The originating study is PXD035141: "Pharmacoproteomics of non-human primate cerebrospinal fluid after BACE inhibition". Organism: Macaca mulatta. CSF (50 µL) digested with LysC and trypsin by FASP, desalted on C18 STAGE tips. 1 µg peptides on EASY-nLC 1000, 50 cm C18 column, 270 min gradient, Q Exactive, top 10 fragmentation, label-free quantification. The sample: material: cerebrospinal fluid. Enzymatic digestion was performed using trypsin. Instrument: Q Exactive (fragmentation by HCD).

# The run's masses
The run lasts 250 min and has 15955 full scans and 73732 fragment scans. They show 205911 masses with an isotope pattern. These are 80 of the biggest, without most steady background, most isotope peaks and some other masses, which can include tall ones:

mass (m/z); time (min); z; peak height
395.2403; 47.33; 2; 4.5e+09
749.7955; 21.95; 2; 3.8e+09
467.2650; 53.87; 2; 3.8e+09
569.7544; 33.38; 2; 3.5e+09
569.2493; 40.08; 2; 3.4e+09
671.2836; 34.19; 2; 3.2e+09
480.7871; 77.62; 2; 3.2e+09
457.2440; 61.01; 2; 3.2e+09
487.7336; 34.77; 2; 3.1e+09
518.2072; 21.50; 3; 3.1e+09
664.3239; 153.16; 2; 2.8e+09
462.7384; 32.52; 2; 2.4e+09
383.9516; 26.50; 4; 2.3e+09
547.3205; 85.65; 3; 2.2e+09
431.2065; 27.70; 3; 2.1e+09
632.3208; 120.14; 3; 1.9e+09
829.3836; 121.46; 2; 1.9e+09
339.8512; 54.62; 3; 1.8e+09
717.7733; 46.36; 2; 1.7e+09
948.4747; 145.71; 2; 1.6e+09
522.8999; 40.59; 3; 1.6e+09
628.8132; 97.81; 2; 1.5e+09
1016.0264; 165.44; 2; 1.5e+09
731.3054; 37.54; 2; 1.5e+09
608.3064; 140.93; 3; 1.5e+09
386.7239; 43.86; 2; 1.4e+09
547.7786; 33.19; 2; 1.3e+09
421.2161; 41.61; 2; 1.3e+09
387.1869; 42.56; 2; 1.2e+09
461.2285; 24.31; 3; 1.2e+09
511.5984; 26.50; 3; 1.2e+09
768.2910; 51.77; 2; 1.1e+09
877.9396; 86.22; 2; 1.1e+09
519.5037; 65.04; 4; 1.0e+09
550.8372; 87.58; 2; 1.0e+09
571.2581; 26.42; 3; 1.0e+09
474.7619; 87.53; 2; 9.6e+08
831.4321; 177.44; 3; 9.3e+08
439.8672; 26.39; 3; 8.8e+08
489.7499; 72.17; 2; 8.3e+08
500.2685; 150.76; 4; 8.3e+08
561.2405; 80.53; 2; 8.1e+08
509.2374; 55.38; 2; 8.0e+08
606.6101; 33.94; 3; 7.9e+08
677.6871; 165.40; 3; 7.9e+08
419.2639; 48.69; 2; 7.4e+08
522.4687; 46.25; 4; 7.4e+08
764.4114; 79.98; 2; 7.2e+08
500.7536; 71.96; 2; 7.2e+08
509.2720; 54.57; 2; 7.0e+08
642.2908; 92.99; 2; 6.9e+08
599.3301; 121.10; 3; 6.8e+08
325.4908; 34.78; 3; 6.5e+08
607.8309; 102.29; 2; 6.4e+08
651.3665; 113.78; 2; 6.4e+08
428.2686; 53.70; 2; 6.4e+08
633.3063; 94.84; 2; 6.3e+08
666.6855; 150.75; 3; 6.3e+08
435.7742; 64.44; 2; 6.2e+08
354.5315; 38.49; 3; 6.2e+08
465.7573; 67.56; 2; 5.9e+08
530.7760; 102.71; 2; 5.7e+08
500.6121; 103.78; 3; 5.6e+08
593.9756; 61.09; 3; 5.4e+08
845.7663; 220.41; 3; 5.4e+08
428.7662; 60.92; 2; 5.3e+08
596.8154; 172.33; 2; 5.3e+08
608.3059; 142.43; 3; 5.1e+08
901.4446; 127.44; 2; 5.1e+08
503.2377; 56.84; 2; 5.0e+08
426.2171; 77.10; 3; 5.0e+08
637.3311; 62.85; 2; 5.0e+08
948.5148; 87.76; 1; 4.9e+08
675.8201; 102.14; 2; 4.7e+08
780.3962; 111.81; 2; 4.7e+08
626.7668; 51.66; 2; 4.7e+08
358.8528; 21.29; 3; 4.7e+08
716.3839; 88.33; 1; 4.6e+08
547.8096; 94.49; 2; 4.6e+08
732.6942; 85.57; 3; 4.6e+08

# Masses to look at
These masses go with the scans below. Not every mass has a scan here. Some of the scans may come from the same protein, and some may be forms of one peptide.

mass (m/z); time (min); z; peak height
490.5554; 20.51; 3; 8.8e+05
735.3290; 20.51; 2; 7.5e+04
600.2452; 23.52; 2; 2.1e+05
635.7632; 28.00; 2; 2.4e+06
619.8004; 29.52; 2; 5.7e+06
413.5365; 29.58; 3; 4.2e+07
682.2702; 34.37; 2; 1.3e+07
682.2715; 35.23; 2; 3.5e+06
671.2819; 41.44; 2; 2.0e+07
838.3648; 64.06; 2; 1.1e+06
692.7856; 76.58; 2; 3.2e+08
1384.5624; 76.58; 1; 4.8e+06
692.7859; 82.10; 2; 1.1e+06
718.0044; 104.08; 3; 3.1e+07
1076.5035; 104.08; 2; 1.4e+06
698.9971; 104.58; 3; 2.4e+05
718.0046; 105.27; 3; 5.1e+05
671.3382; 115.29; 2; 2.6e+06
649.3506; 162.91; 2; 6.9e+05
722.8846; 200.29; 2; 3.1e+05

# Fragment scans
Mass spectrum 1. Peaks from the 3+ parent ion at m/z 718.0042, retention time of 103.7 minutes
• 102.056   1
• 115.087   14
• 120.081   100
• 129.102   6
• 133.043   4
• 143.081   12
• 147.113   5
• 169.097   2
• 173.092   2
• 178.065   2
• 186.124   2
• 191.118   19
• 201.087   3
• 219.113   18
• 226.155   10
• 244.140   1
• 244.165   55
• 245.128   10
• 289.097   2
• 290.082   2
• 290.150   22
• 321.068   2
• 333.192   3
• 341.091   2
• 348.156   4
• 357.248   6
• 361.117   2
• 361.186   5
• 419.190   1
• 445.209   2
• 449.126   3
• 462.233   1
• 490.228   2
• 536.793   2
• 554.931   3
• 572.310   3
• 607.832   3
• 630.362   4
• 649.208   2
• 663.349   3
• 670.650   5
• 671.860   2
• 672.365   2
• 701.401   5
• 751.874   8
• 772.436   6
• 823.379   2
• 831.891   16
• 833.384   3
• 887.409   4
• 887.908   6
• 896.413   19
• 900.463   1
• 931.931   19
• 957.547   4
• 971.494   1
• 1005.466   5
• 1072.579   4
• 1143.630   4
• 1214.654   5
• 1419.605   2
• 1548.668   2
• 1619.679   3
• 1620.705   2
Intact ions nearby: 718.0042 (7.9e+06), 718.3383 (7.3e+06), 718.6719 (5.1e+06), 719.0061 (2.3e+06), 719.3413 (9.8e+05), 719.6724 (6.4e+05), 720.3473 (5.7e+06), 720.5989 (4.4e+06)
Candidate peptides:
  AAFAEC(cam)C(cam)QAADK(cam)AAC(cam)LLPK - 90%
Source protein: Albumin (ALB, Q28522)
Peaks accounted for: y_1 +K = 147.113 | y_2 +P = 244.165 | y_3 +L = 357.248 | y_5 +C(cam)L = 630.362 | y_6 +A = 701.401 | y_7 +A = 772.436 | y_8 +K(cam) = 957.547 | y_9 +D = 1072.579 | y_9++ = 536.793 | y_10++ +A = 572.310 | y_11 +A = 1214.654 | y_11++ = 607.832 | y_12++ +Q = 671.860 | y_13++ +C(cam) = 751.874 | y_14++ +C(cam) = 831.891 | y_15++ +E = 896.413 | y_16++ +A = 931.931 | y_17++ +F = 1005.466 | y_17+++ = 670.650 | b_2 +AA = 143.081 | b_3 +F = 290.150 | b_4 +A = 361.186 | b_5 +E = 490.228 | y_1-H2O = 129.102 | y_2-H2O = 226.155 | y_12-NH3++ = 663.349 | y_14-NH3++ = 823.379 | y_15-H2O++ = 887.409 | a_2 = 115.087 | a_4 = 333.192 | a_5 = 462.233 | AE-CO internal = 173.092 | AF-CO internal = 191.118 | AE internal = 201.087 | AF internal = 219.113 | C(cam)Q internal = 289.097 | EC(cam) internal = 290.082 | C(cam)C(cam) internal = 321.068 | FAE internal = 348.156 | AEC(cam) internal = 361.117 | AFAE internal = 419.190 | C(cam)C(cam)Q internal = 449.126 | Imm-E = 102.056 | Imm-F = 120.081 | Imm-C(cam) = 133.043 | y_12++ 13C = 672.365 | y_15-H2O++ 13C = 887.908

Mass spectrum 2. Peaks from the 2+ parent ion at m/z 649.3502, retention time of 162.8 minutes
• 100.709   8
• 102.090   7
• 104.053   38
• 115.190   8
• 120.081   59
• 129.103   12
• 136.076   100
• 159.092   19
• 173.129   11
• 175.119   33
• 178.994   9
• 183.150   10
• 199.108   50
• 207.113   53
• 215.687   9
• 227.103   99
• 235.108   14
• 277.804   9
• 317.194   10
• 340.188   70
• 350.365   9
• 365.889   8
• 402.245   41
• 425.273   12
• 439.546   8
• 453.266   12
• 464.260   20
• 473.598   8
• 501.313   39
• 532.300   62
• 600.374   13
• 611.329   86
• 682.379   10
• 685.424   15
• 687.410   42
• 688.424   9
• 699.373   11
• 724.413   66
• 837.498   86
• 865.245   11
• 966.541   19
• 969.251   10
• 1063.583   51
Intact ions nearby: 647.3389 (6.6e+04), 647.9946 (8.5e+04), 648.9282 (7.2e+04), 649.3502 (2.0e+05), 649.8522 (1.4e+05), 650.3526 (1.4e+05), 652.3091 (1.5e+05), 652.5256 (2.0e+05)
Candidate peptides:
  YAPELLFFAAR - 99%
Source protein: Albumin (ALB, Q28522)
Peaks accounted for: y_1 +R = 175.119 | y_3 +AA = 317.194 | y_4 +F = 464.260 | y_5 +F = 611.329 | y_6 +L = 724.413 | y_7 +L = 837.498 | y_8 +E = 966.541 | y_9 +P = 1063.583 | y_9++ = 532.300 | b_2 +YA = 235.108 | a_2 = 207.113 | PE-CO internal = 199.108 | PE internal = 227.103 | PEL internal = 340.188 | Imm-F = 120.081 | Imm-Y = 136.076

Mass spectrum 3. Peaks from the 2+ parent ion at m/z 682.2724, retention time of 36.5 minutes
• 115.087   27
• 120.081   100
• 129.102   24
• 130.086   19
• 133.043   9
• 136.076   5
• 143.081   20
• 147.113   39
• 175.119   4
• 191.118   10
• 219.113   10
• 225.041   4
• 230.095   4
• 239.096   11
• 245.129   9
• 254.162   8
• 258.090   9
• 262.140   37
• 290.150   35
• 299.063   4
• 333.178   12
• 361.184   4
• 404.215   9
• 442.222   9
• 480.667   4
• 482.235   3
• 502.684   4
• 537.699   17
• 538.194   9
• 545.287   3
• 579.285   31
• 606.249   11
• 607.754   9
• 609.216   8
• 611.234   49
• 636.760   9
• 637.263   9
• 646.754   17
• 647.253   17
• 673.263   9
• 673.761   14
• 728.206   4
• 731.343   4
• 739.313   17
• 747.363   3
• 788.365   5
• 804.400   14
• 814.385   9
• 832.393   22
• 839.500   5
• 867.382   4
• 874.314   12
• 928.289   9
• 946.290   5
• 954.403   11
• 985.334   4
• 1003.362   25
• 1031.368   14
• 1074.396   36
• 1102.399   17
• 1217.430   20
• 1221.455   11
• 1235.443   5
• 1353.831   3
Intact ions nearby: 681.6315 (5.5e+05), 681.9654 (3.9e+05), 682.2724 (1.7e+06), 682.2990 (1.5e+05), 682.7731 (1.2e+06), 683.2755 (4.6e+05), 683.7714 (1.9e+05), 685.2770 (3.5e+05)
Against scan 1, this peptide measures about 788.46 Da lighter. Recurring here: that scan's b_2, b_3, b_4 and y_1. Shifted by that mass, divided by the ion's charge: that scan's y_16++ to 537.699 (y_9++ here), y_17++ to 611.234 (y_10++ here).
Candidate peptides:
  AAFAEC(cam)C(cam)QAADK + a sodium ion in place of a proton (+21.982 Da) (site open) - 90%
Source protein: Albumin (ALB, Q28522)
Peaks accounted for: y_1 +K = 147.113 | y_2 +D = 262.140 | y_3 +A = 333.178 | y_4 +A = 404.215 | y_8 = 1003.362 | y_9 +A = 1074.396 | y_9++ = 537.699 | y_10 +F = 1221.455 | y_10++ = 611.234 | y_11++ +A = 646.754 | b_2 +AA = 143.081 | b_3 +F = 290.150 | b_4 +A = 361.184 | b_9 = 1031.368 | b_10 +A = 1102.399 | b_11 +D = 1217.430 | y_1-H2O = 129.102 | y_1-NH3 = 130.086 | y_8-H2O = 985.334 | a_2 = 115.087 | precursor-H2O++ = 673.263 | precursor-NH3++ = 673.761 | AF-CO internal = 191.118 | AF internal = 219.113 | Imm-F = 120.081 | Imm-C(cam) = 133.043 | y_11++ 13C = 647.253

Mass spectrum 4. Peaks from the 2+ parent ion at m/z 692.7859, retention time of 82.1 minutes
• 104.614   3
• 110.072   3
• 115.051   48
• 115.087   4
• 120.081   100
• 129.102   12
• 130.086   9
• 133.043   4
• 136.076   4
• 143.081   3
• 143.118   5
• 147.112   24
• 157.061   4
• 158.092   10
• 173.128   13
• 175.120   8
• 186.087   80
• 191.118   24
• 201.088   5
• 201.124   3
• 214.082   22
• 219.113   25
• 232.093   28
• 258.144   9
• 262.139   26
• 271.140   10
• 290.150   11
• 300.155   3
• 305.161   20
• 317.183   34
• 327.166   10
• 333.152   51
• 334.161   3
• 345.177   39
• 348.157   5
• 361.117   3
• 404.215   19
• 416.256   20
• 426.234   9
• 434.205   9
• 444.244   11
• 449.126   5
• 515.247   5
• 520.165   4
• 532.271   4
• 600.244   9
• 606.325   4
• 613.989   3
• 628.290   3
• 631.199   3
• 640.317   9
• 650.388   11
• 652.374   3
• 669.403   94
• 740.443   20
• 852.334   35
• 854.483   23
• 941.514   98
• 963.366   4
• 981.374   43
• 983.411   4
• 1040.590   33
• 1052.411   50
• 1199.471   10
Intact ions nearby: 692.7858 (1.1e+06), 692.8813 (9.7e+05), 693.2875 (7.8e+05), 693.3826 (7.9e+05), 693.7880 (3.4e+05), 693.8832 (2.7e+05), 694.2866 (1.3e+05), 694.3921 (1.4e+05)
Compared with scan 3, the neutral mass is about 21.03 Da heavier. Recurring here: scan 3's y_1, y_2 and y_4. Moved by the same mass: that scan's b_9 to 1052.411.
Candidate peptides:
  (carb)-AAFAEC(cam)C(cam)QAADK - 85%
Source protein: Albumin (ALB, Q28522)
Peaks accounted for: y_1 +K = 147.112 | y_2 +D = 262.139 | y_4 +AA = 404.215 | y_5 +Q = 532.271 | y_7 +C(cam)C(cam) = 852.334 | y_10 +FAE = 1199.471 | y_10++ = 600.244 | b_1 +(carb)-A = 115.051 | b_2 +A = 186.087 | b_3 +F = 333.152 | b_9 = 1052.411 | y_1-H2O = 129.102 | y_1-NH3 = 130.086 | y_5-NH3 = 515.247 | y_8-H2O = 963.366 | a_2 = 158.092 | a_3 = 305.161 | AA-CO internal = 115.087 | AA internal = 143.081 | AF-CO internal = 191.118 | AE internal = 201.088 | AF internal = 219.113 | QAA internal = 271.140 | AFA internal = 290.150 | FAE internal = 348.157 | AEC(cam) internal = 361.117 | C(cam)C(cam)Q internal = 449.126 | C(cam)C(cam)QA internal = 520.165 | Imm-F = 120.081 | Imm-C(cam) = 133.043

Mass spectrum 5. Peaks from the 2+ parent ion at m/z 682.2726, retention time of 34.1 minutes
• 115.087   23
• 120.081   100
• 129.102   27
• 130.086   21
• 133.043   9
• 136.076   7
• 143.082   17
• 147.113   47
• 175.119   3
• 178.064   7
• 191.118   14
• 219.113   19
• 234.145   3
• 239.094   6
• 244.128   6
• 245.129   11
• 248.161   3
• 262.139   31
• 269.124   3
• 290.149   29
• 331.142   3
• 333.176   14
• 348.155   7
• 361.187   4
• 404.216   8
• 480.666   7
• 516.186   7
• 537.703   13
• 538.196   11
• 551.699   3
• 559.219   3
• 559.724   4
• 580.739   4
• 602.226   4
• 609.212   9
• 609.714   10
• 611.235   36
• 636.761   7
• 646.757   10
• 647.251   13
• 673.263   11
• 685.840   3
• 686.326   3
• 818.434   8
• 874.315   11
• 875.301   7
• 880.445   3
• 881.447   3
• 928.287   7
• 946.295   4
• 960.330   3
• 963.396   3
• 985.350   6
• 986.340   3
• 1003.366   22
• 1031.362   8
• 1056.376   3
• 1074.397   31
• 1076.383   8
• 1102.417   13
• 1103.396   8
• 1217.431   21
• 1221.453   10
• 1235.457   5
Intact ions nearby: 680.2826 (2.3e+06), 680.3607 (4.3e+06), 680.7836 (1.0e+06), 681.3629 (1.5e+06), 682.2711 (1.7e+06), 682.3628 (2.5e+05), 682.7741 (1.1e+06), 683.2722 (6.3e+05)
The same precursor as scan 3, but 2 min earlier. The peaks in common include that scan's y_3, y_4, y_8, y_9, y_9++, y_10, y_10++ and y_11++.
Candidate peptides:
  AAFAEC(cam)C(cam)QAADK with a sodium ion in place of a proton (+21.982 Da) (unlocalised) - 90%
Source protein: Albumin (ALB, Q28522)
Peaks accounted for: y_1 +K = 147.113 | y_2 +D = 262.139 | y_3 +A = 333.176 | y_4 +A = 404.216 | y_8 = 1003.366 | y_9 +A = 1074.397 | y_9++ = 537.703 | y_10 +F = 1221.453 | y_10++ = 611.235 | y_11++ +A = 646.757 | b_2 +AA = 143.082 | b_3 +F = 290.149 | b_4 +A = 361.187 | b_8 = 960.330 | b_9 +A = 1031.362 | b_10 +A = 1102.417 | b_11 +D = 1217.431 | y_1-H2O = 129.102 | y_1-NH3 = 130.086 | y_2-H2O = 244.128 | y_8-H2O = 985.350 | y_8-NH3 = 986.340 | y_9-H2O = 1056.376 | y_10-H2O++ = 602.226 | a_2 = 115.087 | precursor-H2O++ = 673.263 | AF-CO internal = 191.118 | AF internal = 219.113 | Imm-F = 120.081 | Imm-C(cam) = 133.043

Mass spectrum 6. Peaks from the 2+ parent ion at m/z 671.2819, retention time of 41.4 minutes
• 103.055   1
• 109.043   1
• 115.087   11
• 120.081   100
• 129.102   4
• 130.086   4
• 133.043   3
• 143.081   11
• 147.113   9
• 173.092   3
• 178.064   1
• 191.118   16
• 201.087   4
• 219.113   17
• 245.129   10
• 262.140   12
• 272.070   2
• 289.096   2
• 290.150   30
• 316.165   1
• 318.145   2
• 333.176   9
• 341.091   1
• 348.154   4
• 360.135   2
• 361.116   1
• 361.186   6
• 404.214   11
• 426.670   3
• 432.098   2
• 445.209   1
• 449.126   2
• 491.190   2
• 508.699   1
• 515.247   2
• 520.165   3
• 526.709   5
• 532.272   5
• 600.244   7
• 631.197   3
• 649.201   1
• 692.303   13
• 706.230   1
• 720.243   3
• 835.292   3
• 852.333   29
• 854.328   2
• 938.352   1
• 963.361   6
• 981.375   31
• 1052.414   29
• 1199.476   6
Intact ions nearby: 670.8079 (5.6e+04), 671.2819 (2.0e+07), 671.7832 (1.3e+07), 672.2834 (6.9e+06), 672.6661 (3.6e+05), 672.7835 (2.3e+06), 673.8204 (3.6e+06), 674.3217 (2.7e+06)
Relative to scan 3, this peptide measures about 21.98 Da lighter. Recurring here: scan 3's b_2, b_3, b_4, y_1, y_2, y_3 and y_4. Shifted by that mass, divided by the ion's charge: that scan's y_8 to 981.375, y_9 to 1052.414, y_9++ to 526.709, y_10 to 1199.476, y_10++ to 600.244.
Candidate peptides:
  AAFAEC(cam)C(cam)QAADK - 99%
Source protein: Albumin (ALB, Q28522)
Peaks accounted for: y_1 +K = 147.113 | y_2 +D = 262.140 | y_3 +A = 333.176 | y_4 +A = 404.214 | y_5 +Q = 532.272 | y_6 +C(cam) = 692.303 | y_7 +C(cam) = 852.333 | y_7++ = 426.670 | y_8 +E = 981.375 | y_8++ = 491.190 | y_9 +A = 1052.414 | y_9++ = 526.709 | y_10 +F = 1199.476 | y_10++ = 600.244 | b_2 +AA = 143.081 | b_3 +F = 290.150 | b_4 +A = 361.186 | b_8 = 938.352 | y_1-H2O = 129.102 | y_1-NH3 = 130.086 | y_5-NH3 = 515.247 | y_8-H2O = 963.361 | a_2 = 115.087 | AE-CO internal = 173.092 | AF-CO internal = 191.118 | AE internal = 201.087 | AF internal = 219.113 | C(cam)Q internal = 289.096 | FAE internal = 348.154 | C(cam)QA internal = 360.135 | AEC(cam) internal = 361.116 | C(cam)C(cam)Q internal = 449.126 | C(cam)C(cam)QA internal = 520.165 | Imm-F = 120.081 | Imm-C(cam) = 133.043

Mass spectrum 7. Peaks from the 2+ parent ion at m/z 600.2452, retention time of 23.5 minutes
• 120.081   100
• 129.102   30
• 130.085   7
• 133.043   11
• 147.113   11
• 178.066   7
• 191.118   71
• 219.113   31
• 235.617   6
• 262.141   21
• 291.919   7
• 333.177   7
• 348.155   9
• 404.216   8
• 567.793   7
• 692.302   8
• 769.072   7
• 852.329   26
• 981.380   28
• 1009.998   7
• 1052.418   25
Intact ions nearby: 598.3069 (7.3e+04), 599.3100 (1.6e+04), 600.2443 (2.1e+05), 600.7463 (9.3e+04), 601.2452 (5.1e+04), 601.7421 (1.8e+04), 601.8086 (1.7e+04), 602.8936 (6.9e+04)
Compared with scan 6, this peptide measures about 142.07 Da lighter. Recurring here: scan 6's y_1, y_2, y_3, y_4, y_6, y_7, y_8 and y_9. Moved by the same mass: that scan's b_4 to 219.113 (b_2 here).
Candidate peptides:
  FAEC(cam)C(cam)QAADK - 99%
Source protein: Albumin (ALB, Q28522)
Peaks accounted for: y_1 +K = 147.113 | y_2 +D = 262.141 | y_3 +A = 333.177 | y_4 +A = 404.216 | y_6 +C(cam)Q = 692.302 | y_7 +C(cam) = 852.329 | y_8 +E = 981.380 | y_9 +A = 1052.418 | b_2 +FA = 219.113 | b_3 +E = 348.155 | y_1-H2O = 129.102 | y_1-NH3 = 130.085 | a_2 = 191.118 | Imm-F = 120.081 | Imm-C(cam) = 133.043

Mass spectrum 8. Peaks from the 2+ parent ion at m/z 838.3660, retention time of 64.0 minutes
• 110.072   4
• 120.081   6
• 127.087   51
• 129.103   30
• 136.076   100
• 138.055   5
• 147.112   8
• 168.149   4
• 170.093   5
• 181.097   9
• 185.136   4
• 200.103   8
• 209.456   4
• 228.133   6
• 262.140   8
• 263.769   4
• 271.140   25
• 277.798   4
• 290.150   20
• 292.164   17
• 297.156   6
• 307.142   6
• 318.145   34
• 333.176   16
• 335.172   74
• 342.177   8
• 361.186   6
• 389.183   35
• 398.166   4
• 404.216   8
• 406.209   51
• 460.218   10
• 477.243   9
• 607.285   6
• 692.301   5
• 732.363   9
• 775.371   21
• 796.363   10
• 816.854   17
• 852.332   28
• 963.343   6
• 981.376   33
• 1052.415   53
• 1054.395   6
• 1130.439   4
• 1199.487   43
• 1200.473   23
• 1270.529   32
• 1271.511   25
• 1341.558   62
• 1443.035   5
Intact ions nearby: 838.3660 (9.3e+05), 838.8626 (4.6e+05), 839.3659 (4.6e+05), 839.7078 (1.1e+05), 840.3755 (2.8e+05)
Compared with scan 4, this peptide measures about 291.16 Da heavier. Recurring here: that scan's y_1, y_2, y_4, y_7 and y_10. Shifted by that mass: scan 4's b_1 to 406.209 (b_3 here), b_2 to 477.243 (b_4 here).
Candidate peptides:
  (carb)-YKAAFAEC(cam)C(cam)QAADK - 80%
  YK(carb)AAFAEC(cam)C(cam)QAADK - 5%
Too few site-determining ions to place the modification firmly.
Source protein: Albumin (ALB, Q28522)
Peaks accounted for, assuming the first: y_1 +K = 147.112 | y_2 +D = 262.140 | y_3 +A = 333.176 | y_4 +A = 404.216 | y_6 +C(cam)Q = 692.301 | y_7 +C(cam) = 852.332 | y_8 +E = 981.376 | y_9 +A = 1052.415 | y_10 +F = 1199.487 | y_11 +A = 1270.529 | y_12 +A = 1341.558 | b_2 +(carb)-YK = 335.172 | b_3 +A = 406.209 | b_4 +A = 477.243 | y_1-H2O = 129.103 | b_2-NH3 = 318.145 | b_3-NH3 = 389.183 | b_4-NH3 = 460.218 | b_5-NH3 = 607.285 | QA internal = 200.103 | QAA internal = 271.140 | AAF internal = 290.150 | AAFA internal = 361.186 | Imm-F = 120.081 | Imm-Y = 136.076

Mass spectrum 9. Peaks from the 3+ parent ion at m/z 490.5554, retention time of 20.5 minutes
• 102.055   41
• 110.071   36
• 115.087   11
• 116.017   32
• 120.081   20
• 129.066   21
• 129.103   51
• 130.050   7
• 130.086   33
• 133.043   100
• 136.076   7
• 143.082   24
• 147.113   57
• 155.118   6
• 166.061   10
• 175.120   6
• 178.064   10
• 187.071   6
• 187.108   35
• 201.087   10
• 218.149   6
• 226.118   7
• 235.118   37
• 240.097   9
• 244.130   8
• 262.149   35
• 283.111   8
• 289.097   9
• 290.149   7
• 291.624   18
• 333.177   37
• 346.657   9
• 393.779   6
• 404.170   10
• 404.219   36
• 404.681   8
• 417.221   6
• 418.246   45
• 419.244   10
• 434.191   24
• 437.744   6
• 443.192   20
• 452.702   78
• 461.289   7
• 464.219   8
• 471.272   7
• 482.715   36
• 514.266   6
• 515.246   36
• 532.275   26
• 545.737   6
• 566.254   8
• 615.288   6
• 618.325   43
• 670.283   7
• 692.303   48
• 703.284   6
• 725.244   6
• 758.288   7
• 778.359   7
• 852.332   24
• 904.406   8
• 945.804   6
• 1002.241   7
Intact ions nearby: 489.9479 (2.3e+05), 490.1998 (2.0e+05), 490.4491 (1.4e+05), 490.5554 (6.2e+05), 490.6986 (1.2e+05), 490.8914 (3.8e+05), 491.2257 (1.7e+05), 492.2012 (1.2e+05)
Relative to scan 6, the neutral mass is about 128.10 Da heavier. Shared peaks include that scan's y_1, y_3, y_4, y_5, y_6 and y_7. Moved by the same mass: scan 6's b_3 to 418.246 (b_4 here).
Candidate peptides:
  KAAFAEC(cam)C(cam)QAADK - 99%
Source protein: Albumin (ALB, Q28522)
Peaks accounted for: y_1 +K = 147.113 | y_3 +AD = 333.177 | y_4 +A = 404.219 | y_5 +Q = 532.275 | y_6 +C(cam) = 692.303 | y_6++ = 346.657 | y_7 +C(cam) = 852.332 | b_4 = 418.246 | b_6 +AE = 618.325 | b_7 +C(cam) = 778.359 | y_1-H2O = 129.103 | y_1-NH3 = 130.086 | y_2-H2O = 244.130 | y_5-H2O = 514.266 | y_5-NH3 = 515.246 | b_5-H2O = 471.272 | AAF internal = 290.149 | Imm-E = 102.055 | Imm-F = 120.081 | Imm-C(cam) = 133.043

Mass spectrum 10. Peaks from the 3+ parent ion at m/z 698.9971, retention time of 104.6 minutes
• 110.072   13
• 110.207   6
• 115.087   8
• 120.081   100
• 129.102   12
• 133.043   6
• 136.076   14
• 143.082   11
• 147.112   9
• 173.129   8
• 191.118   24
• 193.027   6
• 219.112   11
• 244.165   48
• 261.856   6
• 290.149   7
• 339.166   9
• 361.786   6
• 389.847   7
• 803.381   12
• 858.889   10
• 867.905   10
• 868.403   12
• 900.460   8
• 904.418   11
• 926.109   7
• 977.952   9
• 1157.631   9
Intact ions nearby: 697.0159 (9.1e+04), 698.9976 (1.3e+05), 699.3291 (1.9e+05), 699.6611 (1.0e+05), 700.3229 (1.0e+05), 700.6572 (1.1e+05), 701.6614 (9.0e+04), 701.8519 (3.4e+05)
Relative to scan 1, this peptide measures about 57.02 Da lighter. Shared peaks include that scan's b_2, b_3, y_1 and y_2. Moved by the same mass, divided by the ion's charge: that scan's y_11 to 1157.631, y_14++ to 803.381, y_15++ to 867.905.
Candidate peptides:
  AAFAEC(cam)C(cam)QAADKAAC(cam)LLPK - 90%
Source protein: Albumin (ALB, Q28522)
Peaks accounted for: y_1 +K = 147.112 | y_2 +P = 244.165 | y_11 = 1157.631 | y_14++ +C(cam)C(cam)Q = 803.381 | y_15++ +E = 867.905 | b_2 +AA = 143.082 | b_3 +F = 290.149 | y_1-H2O = 129.102 | y_15-H2O++ = 858.889 | a_2 = 115.087 | AF-CO internal = 191.118 | AF internal = 219.112 | Imm-F = 120.081 | Imm-C(cam) = 133.043 | y_15++ 13C = 868.403

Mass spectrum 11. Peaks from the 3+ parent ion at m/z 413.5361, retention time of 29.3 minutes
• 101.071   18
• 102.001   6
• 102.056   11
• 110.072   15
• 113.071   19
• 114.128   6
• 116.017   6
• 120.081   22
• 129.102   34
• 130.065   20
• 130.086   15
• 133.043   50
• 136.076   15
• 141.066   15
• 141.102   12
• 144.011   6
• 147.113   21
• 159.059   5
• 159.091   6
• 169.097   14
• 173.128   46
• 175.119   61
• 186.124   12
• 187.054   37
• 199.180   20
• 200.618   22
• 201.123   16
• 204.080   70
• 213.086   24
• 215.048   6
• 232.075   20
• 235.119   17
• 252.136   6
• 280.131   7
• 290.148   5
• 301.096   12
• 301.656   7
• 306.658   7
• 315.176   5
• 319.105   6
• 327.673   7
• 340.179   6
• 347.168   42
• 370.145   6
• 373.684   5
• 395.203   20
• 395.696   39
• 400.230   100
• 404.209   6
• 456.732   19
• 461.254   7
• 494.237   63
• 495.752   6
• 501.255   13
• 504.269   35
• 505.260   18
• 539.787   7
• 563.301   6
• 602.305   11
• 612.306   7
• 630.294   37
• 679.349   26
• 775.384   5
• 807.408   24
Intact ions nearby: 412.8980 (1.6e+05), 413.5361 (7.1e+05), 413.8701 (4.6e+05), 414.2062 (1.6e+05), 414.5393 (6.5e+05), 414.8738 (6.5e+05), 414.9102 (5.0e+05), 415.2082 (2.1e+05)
Candidate peptides:
  C(cam)ASLQK(cam)FGDR - 90%
Source protein: Albumin (ALB, Q28522)
Peaks accounted for: y_1 +R = 175.119 | y_2 +D = 290.148 | y_3 +G = 347.168 | y_4 +F = 494.237 | y_5 +K(cam) = 679.349 | y_5++ = 340.179 | y_6 +Q = 807.408 | y_6++ = 404.209 | y_8++ +SL = 504.269 | y_9++ +A = 539.787 | b_2 +C(cam)A = 232.075 | b_3 +S = 319.105 | y_6-H2O++ = 395.203 | y_6-NH3++ = 395.696 | y_8-NH3++ = 495.752 | b_3-H2O = 301.096 | a_1 = 133.043 | a_2 = 204.080 | SL-CO internal = 173.128 | SL internal = 201.123 | QK(cam)F internal = 461.254 | Imm-Q = 101.071 | Imm-F = 120.081

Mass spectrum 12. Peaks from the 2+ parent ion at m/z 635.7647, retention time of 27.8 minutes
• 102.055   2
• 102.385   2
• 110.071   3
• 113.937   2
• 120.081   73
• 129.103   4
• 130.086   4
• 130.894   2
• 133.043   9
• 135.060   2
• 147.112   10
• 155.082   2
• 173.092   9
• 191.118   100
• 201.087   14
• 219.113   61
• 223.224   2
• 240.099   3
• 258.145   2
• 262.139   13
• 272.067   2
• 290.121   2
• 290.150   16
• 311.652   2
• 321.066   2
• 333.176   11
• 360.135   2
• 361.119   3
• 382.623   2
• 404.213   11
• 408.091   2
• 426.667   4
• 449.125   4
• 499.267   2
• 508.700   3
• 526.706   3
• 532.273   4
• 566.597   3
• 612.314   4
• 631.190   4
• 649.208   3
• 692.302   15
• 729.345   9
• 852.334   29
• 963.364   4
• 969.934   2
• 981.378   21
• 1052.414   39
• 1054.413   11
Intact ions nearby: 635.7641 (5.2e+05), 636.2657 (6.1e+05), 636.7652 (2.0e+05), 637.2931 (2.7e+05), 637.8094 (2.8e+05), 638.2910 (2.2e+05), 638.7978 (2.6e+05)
Against scan 6, the neutral mass is about 71.03 Da lighter. Recurring here: that scan's y_4, y_5, y_6, y_7, y_7++, y_8, y_9 and y_9++. Shifted by that mass: that scan's b_3 to 219.113 (b_2 here), b_4 to 290.150 (b_3 here).
Candidate peptides:
  AFAEC(cam)C(cam)QAADK - 99%
Source protein: Albumin (ALB, Q28522)
Peaks accounted for: y_1 +K = 147.112 | y_2 +D = 262.139 | y_3 +A = 333.176 | y_4 +A = 404.213 | y_5 +Q = 532.273 | y_6 +C(cam) = 692.302 | y_7 +C(cam) = 852.334 | y_7++ = 426.667 | y_8 +E = 981.378 | y_9 +A = 1052.414 | y_9++ = 526.706 | b_2 +AF = 219.113 | b_3 +A = 290.150 | y_1-H2O = 129.103 | y_1-NH3 = 130.086 | y_8-H2O = 963.364 | a_2 = 191.118 | AE-CO internal = 173.092 | AE internal = 201.087 | C(cam)C(cam) internal = 321.066 | C(cam)QA internal = 360.135 | AEC(cam) internal = 361.119 | C(cam)C(cam)Q internal = 449.125 | Imm-E = 102.055 | Imm-F = 120.081 | Imm-C(cam) = 133.043

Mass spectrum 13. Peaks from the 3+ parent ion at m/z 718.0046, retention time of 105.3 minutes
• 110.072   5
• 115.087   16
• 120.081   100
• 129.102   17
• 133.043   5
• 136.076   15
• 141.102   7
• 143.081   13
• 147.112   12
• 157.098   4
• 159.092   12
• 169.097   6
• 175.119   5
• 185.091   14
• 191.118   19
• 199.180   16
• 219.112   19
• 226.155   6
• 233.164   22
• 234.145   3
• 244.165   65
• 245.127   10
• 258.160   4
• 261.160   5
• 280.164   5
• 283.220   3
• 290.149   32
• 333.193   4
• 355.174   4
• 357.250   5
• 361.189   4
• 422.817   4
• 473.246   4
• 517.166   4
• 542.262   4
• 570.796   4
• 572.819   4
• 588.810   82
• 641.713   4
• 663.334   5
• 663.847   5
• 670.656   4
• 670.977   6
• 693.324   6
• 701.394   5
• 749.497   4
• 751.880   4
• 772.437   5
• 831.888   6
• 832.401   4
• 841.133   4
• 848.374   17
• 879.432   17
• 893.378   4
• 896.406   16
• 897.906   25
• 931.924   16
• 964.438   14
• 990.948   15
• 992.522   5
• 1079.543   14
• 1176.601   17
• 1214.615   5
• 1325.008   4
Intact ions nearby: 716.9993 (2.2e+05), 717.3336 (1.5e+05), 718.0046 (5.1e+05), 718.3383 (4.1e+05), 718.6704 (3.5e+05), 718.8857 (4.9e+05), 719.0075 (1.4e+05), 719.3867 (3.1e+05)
Same precursor as scan 1, but 2 min later. Recurring here: that scan's y_2, y_3, y_6, y_7, y_13++, y_14++, y_15++ and y_16++.
Candidate peptides:
  AAFAEC(cam)C(cam)QAADK(cam)AAC(cam)LLPK - 70%
Source protein: Albumin (ALB, Q28522), if the peptide is right
Peaks accounted for: y_1 +K = 147.112 | y_2 +P = 244.165 | y_3 +L = 357.250 | y_6 +AC(cam)L = 701.394 | y_7 +A = 772.437 | y_13++ = 751.880 | y_14++ +C(cam) = 831.888 | y_15++ +E = 896.406 | y_16++ +A = 931.924 | b_2 +AA = 143.081 | b_3 +F = 290.149 | b_4 +A = 361.189 | y_1-H2O = 129.102 | y_2-H2O = 226.155 | a_2 = 115.087 | a_4 = 333.193 | Imm-F = 120.081 | Imm-C(cam) = 133.043

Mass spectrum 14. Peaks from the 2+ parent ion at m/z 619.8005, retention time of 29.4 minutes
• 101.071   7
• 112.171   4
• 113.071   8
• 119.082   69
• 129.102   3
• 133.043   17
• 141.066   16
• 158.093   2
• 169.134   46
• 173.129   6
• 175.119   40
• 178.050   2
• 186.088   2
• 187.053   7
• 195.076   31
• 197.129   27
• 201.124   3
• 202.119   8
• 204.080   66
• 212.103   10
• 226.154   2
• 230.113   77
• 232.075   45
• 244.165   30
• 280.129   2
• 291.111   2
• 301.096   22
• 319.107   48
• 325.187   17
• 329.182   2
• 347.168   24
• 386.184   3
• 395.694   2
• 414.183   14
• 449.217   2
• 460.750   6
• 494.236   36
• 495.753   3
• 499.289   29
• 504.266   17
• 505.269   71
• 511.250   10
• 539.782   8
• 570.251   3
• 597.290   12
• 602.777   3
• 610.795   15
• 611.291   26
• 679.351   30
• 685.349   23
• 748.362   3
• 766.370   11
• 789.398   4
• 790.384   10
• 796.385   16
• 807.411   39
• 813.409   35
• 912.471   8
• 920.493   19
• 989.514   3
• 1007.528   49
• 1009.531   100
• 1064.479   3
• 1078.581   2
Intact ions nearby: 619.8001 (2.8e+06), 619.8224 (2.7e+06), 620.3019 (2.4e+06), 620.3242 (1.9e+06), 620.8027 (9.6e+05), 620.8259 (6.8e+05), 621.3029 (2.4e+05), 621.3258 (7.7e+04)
The same neutral mass as scan 11, in a different charge state and at about the same time. The peaks in common include that scan's b_3, y_1, y_3, y_4, y_5, y_6, y_8++ and y_9++.
Candidate peptides:
  C(cam)ASLQK(cam)FGDR - 75%
Source protein: Albumin (ALB, Q28522), if the peptide is right
Peaks accounted for: y_1 +R = 175.119 | y_3 +GD = 347.168 | y_4 +F = 494.236 | y_5 +K(cam) = 679.351 | y_6 +Q = 807.411 | y_7 +L = 920.493 | y_7++ = 460.750 | y_8 +S = 1007.528 | y_8++ = 504.266 | y_9++ +A = 539.782 | b_2 +C(cam)A = 232.075 | b_3 +S = 319.107 | b_9 = 1064.479 | y_1-NH3 = 158.093 | y_6-H2O = 789.398 | y_6-NH3 = 790.384 | y_6-NH3++ = 395.694 | y_8-H2O = 989.514 | y_8-NH3++ = 495.753 | b_3-H2O = 301.096 | b_4-H2O = 414.183 | a_1 = 133.043 | a_2 = 204.080 | a_3 = 291.111 | precursor-H2O++ = 610.795 | precursor-NH3++ = 611.291 | SL-CO internal = 173.129 | SL internal = 201.124 | SLQ internal = 329.182 | Imm-Q = 101.071

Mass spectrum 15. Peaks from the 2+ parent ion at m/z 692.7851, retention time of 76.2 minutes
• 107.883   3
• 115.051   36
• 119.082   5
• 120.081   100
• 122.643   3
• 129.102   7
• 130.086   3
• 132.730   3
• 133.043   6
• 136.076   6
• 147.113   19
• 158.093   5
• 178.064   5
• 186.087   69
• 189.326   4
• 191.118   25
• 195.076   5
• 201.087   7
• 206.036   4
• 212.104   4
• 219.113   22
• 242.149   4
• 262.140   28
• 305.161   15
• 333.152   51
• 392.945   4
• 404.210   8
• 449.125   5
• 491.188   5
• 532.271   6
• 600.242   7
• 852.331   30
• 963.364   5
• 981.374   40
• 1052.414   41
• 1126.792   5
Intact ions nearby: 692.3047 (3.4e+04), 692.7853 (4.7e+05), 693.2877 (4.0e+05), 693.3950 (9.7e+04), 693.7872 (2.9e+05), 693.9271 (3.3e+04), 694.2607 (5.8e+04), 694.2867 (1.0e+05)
Same precursor as scan 4, but 6 min earlier. Recurring here: scan 4's b_2, b_3, y_1, y_2, y_4, y_5, y_7 and y_10++.
Candidate peptides:
  (carb)-AAFAEC(cam)C(cam)QAADK - 85%
Source protein: Albumin (ALB, Q28522)
Peaks accounted for: y_1 +K = 147.113 | y_2 +D = 262.140 | y_4 +AA = 404.210 | y_5 +Q = 532.271 | y_7 +C(cam)C(cam) = 852.331 | y_8++ +E = 491.188 | y_9 +A = 1052.414 | y_10++ +F = 600.242 | b_1 +(carb)-A = 115.051 | b_2 +A = 186.087 | b_3 +F = 333.152 | y_1-H2O = 129.102 | y_1-NH3 = 130.086 | y_8-H2O = 963.364 | a_2 = 158.093 | a_3 = 305.161 | AF-CO internal = 191.118 | AE internal = 201.087 | AF internal = 219.113 | C(cam)C(cam)Q internal = 449.125 | Imm-F = 120.081 | Imm-C(cam) = 133.043

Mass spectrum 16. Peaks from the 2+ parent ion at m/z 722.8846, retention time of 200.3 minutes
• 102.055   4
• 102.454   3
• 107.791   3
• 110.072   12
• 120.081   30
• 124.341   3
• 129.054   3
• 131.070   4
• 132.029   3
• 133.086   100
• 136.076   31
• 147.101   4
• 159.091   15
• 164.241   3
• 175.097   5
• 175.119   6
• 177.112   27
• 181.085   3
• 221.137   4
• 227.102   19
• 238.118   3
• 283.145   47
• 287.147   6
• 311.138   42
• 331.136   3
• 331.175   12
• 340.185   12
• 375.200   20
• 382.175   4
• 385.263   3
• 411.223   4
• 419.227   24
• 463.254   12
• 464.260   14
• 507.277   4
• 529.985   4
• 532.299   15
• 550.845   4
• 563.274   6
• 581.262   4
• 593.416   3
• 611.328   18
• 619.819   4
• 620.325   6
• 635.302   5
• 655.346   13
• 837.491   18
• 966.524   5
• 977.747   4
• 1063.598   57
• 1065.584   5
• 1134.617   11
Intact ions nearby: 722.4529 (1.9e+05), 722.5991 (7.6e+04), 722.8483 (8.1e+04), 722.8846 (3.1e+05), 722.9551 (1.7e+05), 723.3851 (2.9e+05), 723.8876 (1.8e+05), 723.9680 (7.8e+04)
Compared with scan 2, the neutral mass is about 147.07 Da heavier. Recurring here: that scan's y_1, y_4, y_5, y_7, y_9 and y_9++. Moved by the same mass: that scan's b_2 to 382.175 (b_3 here).
Candidate peptides:
  FYAPELLFFAAR - 99%
Source protein: Albumin (ALB, Q28522)
Peaks accounted for: y_1 +R = 175.119 | y_4 +FAA = 464.260 | y_5 +F = 611.328 | y_7 +LL = 837.491 | y_9 +PE = 1063.598 | y_9++ = 532.299 | y_10 +A = 1134.617 | b_2 +FY = 311.138 | b_3 +A = 382.175 | a_2 = 283.145 | PE internal = 227.102 | PEL internal = 340.185 | APEL internal = 411.223 | Imm-E = 102.055 | Imm-F = 120.081 | Imm-Y = 136.076

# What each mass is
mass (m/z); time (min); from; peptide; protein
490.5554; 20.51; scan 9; KAAFAEC(cam)C(cam)QAADK; ALB
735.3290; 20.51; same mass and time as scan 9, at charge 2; KAAFAEC(cam)C(cam)QAADK; ALB
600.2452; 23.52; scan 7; FAEC(cam)C(cam)QAADK; ALB
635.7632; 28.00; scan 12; AFAEC(cam)C(cam)QAADK; ALB
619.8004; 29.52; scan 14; C(cam)ASLQK(cam)FGDR (uncertain); ALB, if the peptide is right
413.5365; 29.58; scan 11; C(cam)ASLQK(cam)FGDR; ALB
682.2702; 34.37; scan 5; AAFAEC(cam)C(cam)QAADK, carrying a sodium ion in place of a proton (+21.982 Da) at an undetermined site; ALB
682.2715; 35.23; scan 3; AAFAEC(cam)C(cam)QAADK and a sodium ion in place of a proton (+21.982 Da), position not fixed by the fragments; ALB
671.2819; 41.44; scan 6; AAFAEC(cam)C(cam)QAADK; ALB
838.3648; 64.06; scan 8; (carb)-YKAAFAEC(cam)C(cam)QAADK (site uncertain); ALB
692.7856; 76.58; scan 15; (carb)-AAFAEC(cam)C(cam)QAADK; ALB
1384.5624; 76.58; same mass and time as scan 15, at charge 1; (carb)-AAFAEC(cam)C(cam)QAADK; ALB
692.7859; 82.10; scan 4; (carb)-AAFAEC(cam)C(cam)QAADK; ALB
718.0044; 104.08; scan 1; AAFAEC(cam)C(cam)QAADK(cam)AAC(cam)LLPK; ALB
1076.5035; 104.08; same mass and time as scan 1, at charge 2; AAFAEC(cam)C(cam)QAADK(cam)AAC(cam)LLPK; ALB
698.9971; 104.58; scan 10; AAFAEC(cam)C(cam)QAADKAAC(cam)LLPK; ALB
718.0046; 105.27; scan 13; AAFAEC(cam)C(cam)QAADK(cam)AAC(cam)LLPK (uncertain); ALB, if the peptide is right
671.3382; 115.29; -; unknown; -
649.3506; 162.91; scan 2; YAPELLFFAAR; ALB
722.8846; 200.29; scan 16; FYAPELLFFAAR; ALB

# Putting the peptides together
- Scans 1, 2, 3, 4, 5, 6, 7, 8, 9, 10, 11, 12, 15 and 16: 9 peptides of Albumin (ALB, Q28522). These scans cover residues 165-197 and 216-225 of its 600 residues. Scans 13 and 14 may belong here too.